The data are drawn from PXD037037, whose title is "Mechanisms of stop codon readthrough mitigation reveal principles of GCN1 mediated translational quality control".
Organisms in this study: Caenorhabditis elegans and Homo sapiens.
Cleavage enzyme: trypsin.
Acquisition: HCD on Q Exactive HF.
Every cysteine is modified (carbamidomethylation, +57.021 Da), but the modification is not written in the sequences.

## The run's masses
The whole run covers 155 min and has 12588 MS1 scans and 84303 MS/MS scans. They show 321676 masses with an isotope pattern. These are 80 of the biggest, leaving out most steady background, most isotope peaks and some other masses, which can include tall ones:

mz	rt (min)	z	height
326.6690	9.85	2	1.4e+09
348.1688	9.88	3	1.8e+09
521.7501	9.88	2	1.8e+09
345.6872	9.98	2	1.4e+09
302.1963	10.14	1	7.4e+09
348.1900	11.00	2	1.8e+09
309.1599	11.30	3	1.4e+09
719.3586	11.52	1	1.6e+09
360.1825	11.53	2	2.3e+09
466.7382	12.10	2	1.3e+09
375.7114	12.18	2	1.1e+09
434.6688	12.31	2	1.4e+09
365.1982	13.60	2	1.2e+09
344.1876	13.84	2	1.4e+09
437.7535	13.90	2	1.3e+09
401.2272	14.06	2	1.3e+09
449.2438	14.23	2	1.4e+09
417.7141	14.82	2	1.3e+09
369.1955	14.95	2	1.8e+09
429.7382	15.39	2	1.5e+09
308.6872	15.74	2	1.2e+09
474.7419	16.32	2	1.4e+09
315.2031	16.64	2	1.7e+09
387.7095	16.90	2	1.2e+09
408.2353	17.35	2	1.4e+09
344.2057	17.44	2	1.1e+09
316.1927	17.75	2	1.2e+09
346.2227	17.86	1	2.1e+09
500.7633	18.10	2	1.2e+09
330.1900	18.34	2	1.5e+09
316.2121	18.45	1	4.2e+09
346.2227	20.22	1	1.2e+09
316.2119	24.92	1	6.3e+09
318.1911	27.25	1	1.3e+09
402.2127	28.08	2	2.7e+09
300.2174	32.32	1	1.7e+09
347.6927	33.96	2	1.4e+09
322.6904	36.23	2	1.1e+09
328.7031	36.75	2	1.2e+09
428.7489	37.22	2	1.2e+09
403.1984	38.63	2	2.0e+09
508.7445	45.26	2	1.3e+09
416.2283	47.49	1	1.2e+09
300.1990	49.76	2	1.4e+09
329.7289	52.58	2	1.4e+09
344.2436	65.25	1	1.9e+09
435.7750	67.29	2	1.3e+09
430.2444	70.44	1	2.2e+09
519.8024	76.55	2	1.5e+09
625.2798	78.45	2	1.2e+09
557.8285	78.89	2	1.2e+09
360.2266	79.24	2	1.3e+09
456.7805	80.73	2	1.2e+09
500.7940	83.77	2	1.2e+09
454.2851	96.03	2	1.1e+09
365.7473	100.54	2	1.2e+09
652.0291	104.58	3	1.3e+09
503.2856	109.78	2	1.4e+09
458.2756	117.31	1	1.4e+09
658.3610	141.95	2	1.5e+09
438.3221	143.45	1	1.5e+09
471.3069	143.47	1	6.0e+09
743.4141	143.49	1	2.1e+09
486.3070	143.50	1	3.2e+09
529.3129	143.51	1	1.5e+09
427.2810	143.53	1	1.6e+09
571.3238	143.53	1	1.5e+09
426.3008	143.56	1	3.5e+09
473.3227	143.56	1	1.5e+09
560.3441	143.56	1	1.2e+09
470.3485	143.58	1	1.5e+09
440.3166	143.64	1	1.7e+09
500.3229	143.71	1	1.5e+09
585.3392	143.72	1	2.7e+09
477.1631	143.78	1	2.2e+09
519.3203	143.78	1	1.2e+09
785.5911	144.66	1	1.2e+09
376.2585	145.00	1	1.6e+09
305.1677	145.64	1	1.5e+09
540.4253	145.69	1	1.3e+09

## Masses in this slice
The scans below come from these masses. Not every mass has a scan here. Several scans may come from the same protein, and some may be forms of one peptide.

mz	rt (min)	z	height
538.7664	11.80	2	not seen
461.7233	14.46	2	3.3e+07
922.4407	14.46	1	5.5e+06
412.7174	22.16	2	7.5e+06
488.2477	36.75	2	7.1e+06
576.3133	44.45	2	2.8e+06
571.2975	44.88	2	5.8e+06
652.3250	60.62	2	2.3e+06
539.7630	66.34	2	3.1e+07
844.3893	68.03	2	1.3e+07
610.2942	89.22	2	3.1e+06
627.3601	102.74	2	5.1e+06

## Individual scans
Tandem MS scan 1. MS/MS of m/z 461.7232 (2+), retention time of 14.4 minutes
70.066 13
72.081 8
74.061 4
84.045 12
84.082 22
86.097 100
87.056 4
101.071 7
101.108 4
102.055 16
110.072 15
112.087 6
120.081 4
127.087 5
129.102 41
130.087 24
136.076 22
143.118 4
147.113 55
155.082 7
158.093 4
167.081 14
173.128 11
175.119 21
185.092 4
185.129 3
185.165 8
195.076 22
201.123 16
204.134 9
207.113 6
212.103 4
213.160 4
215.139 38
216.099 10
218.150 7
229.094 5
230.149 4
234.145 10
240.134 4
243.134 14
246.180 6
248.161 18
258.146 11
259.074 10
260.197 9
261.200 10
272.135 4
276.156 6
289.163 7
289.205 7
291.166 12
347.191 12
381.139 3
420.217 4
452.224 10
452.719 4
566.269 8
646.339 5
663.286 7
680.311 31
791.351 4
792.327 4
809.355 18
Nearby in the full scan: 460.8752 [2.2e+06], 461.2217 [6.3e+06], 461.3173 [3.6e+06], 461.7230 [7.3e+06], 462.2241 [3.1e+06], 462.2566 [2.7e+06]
Peak labels:
84.045: immonium E-H2O
86.097: immonium L/I
87.056: immonium N
102.055: immonium E
112.087: immonium R-NH3
136.076: immonium Y
158.093: y1-NH3+
175.119: y1+
215.139: a2+
243.134: b2+
272.135: y2-NH3+
289.163: y2+
452.224: y3+
452.719: precursor-H2O++
566.269: y4+
663.286: y5-NH3+
680.311: y5+
791.351: y6-H2O+
792.327: y6-NH3+
809.355: y6+
Match: LENNYNR [0.99]
From: VAB-10A protein (G5EEC3)

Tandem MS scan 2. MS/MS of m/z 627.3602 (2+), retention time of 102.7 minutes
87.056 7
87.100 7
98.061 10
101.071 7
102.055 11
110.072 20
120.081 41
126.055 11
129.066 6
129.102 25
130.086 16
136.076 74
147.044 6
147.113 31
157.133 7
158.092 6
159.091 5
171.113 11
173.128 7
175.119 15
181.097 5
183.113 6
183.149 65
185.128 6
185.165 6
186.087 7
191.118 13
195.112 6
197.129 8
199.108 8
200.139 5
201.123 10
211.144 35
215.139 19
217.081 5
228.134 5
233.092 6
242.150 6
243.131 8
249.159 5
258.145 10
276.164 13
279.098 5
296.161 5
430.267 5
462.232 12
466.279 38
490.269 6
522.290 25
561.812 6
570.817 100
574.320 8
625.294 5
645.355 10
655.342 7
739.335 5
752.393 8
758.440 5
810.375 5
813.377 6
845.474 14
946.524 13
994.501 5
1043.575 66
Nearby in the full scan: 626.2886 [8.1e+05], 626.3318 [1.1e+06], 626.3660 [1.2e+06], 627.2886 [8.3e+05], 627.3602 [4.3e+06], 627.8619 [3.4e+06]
Peak labels:
87.056: immonium N
102.055: immonium E
129.102: y1-H2O+
130.086: y1-NH3+
147.113: y1+
157.133: int(LA-CO)
158.092: int(AN-CO)
171.113: int(PT-CO)
173.128: int(SL-CO)
181.097: int(PT-H2O)
183.113: int(SL-H2O)
183.149: a2+
185.128: int(LA)
186.087: int(AN)
195.112: int(PP)
199.108: int(PT)
201.123: int(SL)
211.144: b2+
258.145: y2-H2O+
296.161: int(PPT)
522.290: y10++
561.812: y11-H2O++
570.817: y11++
574.320: y5+
645.355: y6+
758.440: y7+
845.474: y8+
946.524: y9+
1043.575: y10+
Match: LPPTSLANALEK [0.99]
From: VAB-10A protein (G5EEC3)

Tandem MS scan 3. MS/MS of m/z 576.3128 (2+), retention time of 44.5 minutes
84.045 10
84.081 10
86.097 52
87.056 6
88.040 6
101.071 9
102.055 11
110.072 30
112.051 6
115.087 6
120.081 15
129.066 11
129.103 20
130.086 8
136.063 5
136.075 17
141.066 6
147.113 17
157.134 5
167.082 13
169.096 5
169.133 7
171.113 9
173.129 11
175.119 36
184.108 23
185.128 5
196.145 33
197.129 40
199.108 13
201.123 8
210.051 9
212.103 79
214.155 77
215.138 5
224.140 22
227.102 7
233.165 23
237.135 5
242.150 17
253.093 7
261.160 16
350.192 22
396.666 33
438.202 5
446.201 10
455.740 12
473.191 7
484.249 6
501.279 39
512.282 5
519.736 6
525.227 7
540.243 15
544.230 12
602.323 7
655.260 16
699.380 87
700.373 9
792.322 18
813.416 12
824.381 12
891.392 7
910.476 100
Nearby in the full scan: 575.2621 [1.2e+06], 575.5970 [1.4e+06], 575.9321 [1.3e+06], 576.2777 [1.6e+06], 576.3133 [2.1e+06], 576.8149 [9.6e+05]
Peak labels:
84.045: immonium Q-NH3
86.097: immonium L/I
87.056: immonium N
101.071: a1+
171.113: int(PT-CO)
175.119: y1+
184.108: int(PN-CO)
199.108: int(PT)
212.103: int(PN)
214.155: a2+
224.140: b2-H2O+
242.150: b2+
350.192: y6++
455.740: y8++
484.249: y4-NH3+
501.279: y4+
512.282: y9++
602.323: y5+
699.380: y6+
813.416: y7+
910.476: y8+
Match: QLPNPTPTQR [0.99]
From: VAB-10A protein (G5EEC3)

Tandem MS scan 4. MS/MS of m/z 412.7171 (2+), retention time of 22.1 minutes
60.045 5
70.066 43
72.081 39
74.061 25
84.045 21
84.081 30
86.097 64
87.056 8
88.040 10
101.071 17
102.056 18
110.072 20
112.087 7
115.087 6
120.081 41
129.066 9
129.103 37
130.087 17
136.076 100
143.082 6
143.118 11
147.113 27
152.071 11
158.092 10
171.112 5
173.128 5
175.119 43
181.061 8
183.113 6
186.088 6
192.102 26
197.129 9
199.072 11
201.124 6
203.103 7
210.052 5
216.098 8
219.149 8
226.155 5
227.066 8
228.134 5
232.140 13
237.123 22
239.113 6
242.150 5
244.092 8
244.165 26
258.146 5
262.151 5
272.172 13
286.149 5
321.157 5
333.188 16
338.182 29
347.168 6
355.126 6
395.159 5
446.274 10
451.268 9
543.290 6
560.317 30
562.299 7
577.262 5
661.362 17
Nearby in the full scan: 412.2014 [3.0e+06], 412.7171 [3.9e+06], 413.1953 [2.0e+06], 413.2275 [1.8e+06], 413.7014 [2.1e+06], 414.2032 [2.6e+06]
Peak labels:
60.045: immonium S
74.061: immonium T
86.097: immonium L/I
87.056: immonium N
112.087: immonium R-NH3
136.076: immonium Y
158.092: y1-NH3+
175.119: y1+
237.123: a2+
262.151: y2+
333.188: y3+
446.274: y4+
543.290: y5-NH3+
560.317: y5+
661.362: y6+
Match: YTNLASR [0.99]
From: VAB-10A protein (G5EEC3)

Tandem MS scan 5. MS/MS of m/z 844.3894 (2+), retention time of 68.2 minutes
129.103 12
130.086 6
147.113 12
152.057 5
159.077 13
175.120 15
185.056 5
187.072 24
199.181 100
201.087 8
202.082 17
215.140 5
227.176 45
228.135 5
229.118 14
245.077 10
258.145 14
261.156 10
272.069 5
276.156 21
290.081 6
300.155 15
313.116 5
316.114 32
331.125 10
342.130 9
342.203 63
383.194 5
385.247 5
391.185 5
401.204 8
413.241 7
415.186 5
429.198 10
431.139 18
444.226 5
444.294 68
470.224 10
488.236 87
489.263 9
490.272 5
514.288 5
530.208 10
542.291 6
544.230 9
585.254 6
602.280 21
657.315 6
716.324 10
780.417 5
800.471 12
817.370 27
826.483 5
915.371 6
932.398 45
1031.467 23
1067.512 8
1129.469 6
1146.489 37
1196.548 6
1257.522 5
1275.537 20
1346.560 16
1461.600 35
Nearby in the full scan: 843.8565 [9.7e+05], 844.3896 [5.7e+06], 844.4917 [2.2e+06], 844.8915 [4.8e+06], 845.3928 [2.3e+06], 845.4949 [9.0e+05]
Peak labels:
129.103: y1-H2O+
130.086: y1-NH3+
147.113: y1+
159.077: int(DA-CO)
187.072: int(DA)
199.181: a2+
201.087: int(AE)
227.176: b2+
229.118: int(LD)
245.077: int(ED)
258.145: y2-H2O+
276.156: y2+
300.155: int(LDA)
313.116: int(DTN-H2O)
316.114: int(DAE)
331.125: int(DTN)
342.130: int(PDE)
342.203: b3+
385.247: a4+
391.185: y3+
413.241: b4+
415.186: int(AEDV)
429.198: int(LDAE)
431.139: int(DAED)
470.224: y4-H2O+
488.236: y4+
585.254: y5-NH3+
602.280: y5+
657.315: b6+
716.324: y6+
817.370: y7+
915.371: y8-NH3+
932.398: y8+
1031.467: y9+
1129.469: y10-NH3+
1146.489: y10+
1257.522: y11-H2O+
1275.537: y11+
1461.600: y13+
Match: LLDAEDVDTNNPDEK [0.99]
From: VAB-10A protein (G5EEC3)

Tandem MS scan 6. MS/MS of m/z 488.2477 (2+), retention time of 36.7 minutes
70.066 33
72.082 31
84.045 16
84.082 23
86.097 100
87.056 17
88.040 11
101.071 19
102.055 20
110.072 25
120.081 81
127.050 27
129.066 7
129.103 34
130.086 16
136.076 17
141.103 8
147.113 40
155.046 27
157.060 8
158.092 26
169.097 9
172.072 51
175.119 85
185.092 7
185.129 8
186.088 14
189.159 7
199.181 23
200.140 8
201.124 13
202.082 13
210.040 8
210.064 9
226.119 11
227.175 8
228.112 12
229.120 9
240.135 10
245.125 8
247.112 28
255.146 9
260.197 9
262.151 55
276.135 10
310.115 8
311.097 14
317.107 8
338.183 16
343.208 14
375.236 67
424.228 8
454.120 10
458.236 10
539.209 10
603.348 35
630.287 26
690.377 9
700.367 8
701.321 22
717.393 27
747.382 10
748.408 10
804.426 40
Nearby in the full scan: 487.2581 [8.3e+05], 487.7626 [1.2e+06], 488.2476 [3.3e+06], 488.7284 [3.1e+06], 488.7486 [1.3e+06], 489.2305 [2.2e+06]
Peak labels:
86.097: immonium L/I
87.056: immonium N
88.040: immonium D
155.046: b2-NH3+
158.092: y1-NH3+
172.072: b2+
175.119: y1+
245.125: y2-NH3+
262.151: y2+
375.236: y3+
603.348: y5+
700.367: y6-NH3+
717.393: y6+
804.426: y7+
Match: GNSNDLLSR [0.99]
From: VAB-10A protein (G5EEC3)

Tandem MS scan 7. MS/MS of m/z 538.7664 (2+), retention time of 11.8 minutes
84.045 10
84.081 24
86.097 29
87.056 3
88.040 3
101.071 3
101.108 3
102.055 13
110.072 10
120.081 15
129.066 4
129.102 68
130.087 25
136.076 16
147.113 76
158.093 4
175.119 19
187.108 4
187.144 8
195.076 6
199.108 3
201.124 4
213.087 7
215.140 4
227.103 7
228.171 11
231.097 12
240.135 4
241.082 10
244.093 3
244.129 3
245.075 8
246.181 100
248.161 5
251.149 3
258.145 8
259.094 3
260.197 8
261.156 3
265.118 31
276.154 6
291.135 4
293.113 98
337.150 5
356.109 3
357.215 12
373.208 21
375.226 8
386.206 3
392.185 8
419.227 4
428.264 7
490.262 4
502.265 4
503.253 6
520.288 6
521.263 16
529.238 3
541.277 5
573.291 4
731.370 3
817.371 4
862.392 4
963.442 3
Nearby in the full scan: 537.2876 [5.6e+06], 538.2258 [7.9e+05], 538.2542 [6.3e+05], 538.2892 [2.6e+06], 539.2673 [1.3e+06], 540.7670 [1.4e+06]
Peak labels:
84.045: immonium E-H2O
84.081: immonium K-NH3
86.097: immonium L/I
87.056: immonium N
101.108: immonium K
102.055: immonium E
129.102: y1-H2O+
130.087: y1-NH3+
147.113: y1+
187.144: a2+
215.140: b2+
244.129: y2-NH3+
261.156: y2+
419.227: y4+
490.262: y5+
862.392: y8+
963.442: y9+
Match: ITNEEASANK [0.99]
From: a variant or close relative of VAB-10A protein (G5EEC3)

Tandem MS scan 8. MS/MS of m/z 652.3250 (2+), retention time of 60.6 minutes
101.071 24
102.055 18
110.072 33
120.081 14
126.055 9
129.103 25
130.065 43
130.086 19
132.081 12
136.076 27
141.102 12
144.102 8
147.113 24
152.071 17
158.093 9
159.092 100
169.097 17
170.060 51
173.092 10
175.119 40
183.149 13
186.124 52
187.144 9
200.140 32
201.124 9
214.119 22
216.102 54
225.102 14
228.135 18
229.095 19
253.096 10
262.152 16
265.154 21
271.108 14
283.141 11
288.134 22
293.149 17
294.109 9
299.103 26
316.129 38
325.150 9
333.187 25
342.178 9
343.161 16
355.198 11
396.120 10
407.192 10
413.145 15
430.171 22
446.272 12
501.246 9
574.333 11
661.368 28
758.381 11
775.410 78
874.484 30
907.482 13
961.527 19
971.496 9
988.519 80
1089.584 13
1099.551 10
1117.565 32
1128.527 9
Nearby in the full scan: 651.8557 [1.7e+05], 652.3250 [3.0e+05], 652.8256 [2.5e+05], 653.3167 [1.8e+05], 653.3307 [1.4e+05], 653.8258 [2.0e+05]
Peak labels:
101.071: immonium Q
102.055: immonium E
158.093: y1-NH3+
159.092: immonium W
175.119: y1+
186.124: int(NV-CO)
214.119: int(NV)
262.152: y2+
288.134: a2+
316.129: b2+
325.150: int(ENV-H2O)
333.187: y3+
343.161: int(ENV)
413.145: b3-NH3+
430.171: b3+
446.272: y4+
574.333: y5+
661.368: y6+
758.381: y7-NH3+
775.410: y7+
874.484: y8+
971.496: y9-NH3+
988.519: y9+
1099.551: y10-H2O+
1117.565: y10+
Match: WENVNSQIASR [0.99]
From: VAB-10A protein (G5EEC3)

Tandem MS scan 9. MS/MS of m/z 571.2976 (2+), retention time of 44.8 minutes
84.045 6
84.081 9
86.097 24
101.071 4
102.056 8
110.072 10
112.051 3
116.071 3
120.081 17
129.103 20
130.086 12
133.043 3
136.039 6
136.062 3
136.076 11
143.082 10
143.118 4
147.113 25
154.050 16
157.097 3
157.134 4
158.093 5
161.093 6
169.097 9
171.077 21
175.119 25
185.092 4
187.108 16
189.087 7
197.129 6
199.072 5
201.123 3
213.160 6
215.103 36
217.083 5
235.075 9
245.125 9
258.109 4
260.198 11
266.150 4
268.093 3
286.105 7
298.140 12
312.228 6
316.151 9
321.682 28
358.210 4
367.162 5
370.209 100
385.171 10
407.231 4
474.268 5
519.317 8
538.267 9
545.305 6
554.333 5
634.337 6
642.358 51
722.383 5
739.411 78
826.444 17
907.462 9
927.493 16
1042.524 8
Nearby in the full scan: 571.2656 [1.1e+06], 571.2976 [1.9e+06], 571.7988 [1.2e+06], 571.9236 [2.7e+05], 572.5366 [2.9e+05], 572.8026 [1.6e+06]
Peak labels:
84.045: immonium E-H2O
102.056: immonium E
143.082: int(AA)
157.097: int(SP-CO)
158.093: y1-NH3+
161.093: int(TS-CO)
169.097: int(PA)
171.077: int(TS-H2O)
175.119: y1+
185.092: int(SP)
187.108: a2+
189.087: int(TS)
199.072: int(DT-H2O)
215.103: b2+
217.083: int(DT)
266.150: int(PPA)
298.140: b3-H2O+
316.151: b3+
321.682: y6++
370.209: y7++
385.171: b4-H2O+
474.268: y4+
545.305: y5+
642.358: y6+
722.383: y7-NH3+
739.411: y7+
826.444: y8+
927.493: y9+
1042.524: y10+
Match: VDTSPPAAVER [0.99]
From: VAB-10A protein (G5EEC3)

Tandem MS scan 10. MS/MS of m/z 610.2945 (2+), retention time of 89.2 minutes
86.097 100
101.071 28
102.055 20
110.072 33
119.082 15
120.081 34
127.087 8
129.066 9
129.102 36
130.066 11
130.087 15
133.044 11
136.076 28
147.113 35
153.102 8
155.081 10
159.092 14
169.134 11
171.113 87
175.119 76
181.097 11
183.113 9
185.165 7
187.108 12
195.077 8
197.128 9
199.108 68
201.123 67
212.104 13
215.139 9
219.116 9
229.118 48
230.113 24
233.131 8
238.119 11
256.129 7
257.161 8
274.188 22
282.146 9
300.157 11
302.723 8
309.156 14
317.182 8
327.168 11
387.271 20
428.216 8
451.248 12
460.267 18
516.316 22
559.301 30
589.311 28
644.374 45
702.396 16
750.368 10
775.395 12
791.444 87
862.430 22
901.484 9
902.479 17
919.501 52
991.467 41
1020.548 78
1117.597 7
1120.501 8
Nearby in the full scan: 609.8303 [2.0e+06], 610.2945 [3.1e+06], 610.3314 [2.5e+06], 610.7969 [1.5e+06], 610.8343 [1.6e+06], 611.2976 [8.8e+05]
Peak labels:
86.097: immonium L/I
102.055: immonium E
133.044: immonium C(cam)
159.092: immonium W
175.119: y1+
201.123: a2+
229.118: b2+
257.161: y2-NH3+
274.188: y2+
460.267: y3+
589.311: y4+
702.396: y5+
862.430: y6+
991.467: y7+
1120.501: y8+
Match: VEECIEWVR [0.99]
From: VAB-10A protein (G5EEC3)

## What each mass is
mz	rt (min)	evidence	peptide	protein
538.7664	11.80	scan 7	ITNEEASANK	a variant or close relative of VAB-10A protein (G5EEC3)
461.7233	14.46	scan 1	LENNYNR	VAB-10A protein (G5EEC3)
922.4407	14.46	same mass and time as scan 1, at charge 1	LENNYNR	VAB-10A protein (G5EEC3)
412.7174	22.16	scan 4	YTNLASR	VAB-10A protein (G5EEC3)
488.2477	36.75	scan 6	GNSNDLLSR	VAB-10A protein (G5EEC3)
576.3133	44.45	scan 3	QLPNPTPTQR	VAB-10A protein (G5EEC3)
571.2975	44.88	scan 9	VDTSPPAAVER	VAB-10A protein (G5EEC3)
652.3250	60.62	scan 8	WENVNSQIASR	VAB-10A protein (G5EEC3)
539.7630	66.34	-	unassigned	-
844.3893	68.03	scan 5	LLDAEDVDTNNPDEK	VAB-10A protein (G5EEC3)
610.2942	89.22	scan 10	VEECIEWVR	VAB-10A protein (G5EEC3)
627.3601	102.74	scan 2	LPPTSLANALEK	VAB-10A protein (G5EEC3)

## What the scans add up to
- Scans 1, 2, 3, 4, 5, 6, 7, 8, 9 and 10: 10 peptides of VAB-10A protein (G5EEC3) or of its close relatives.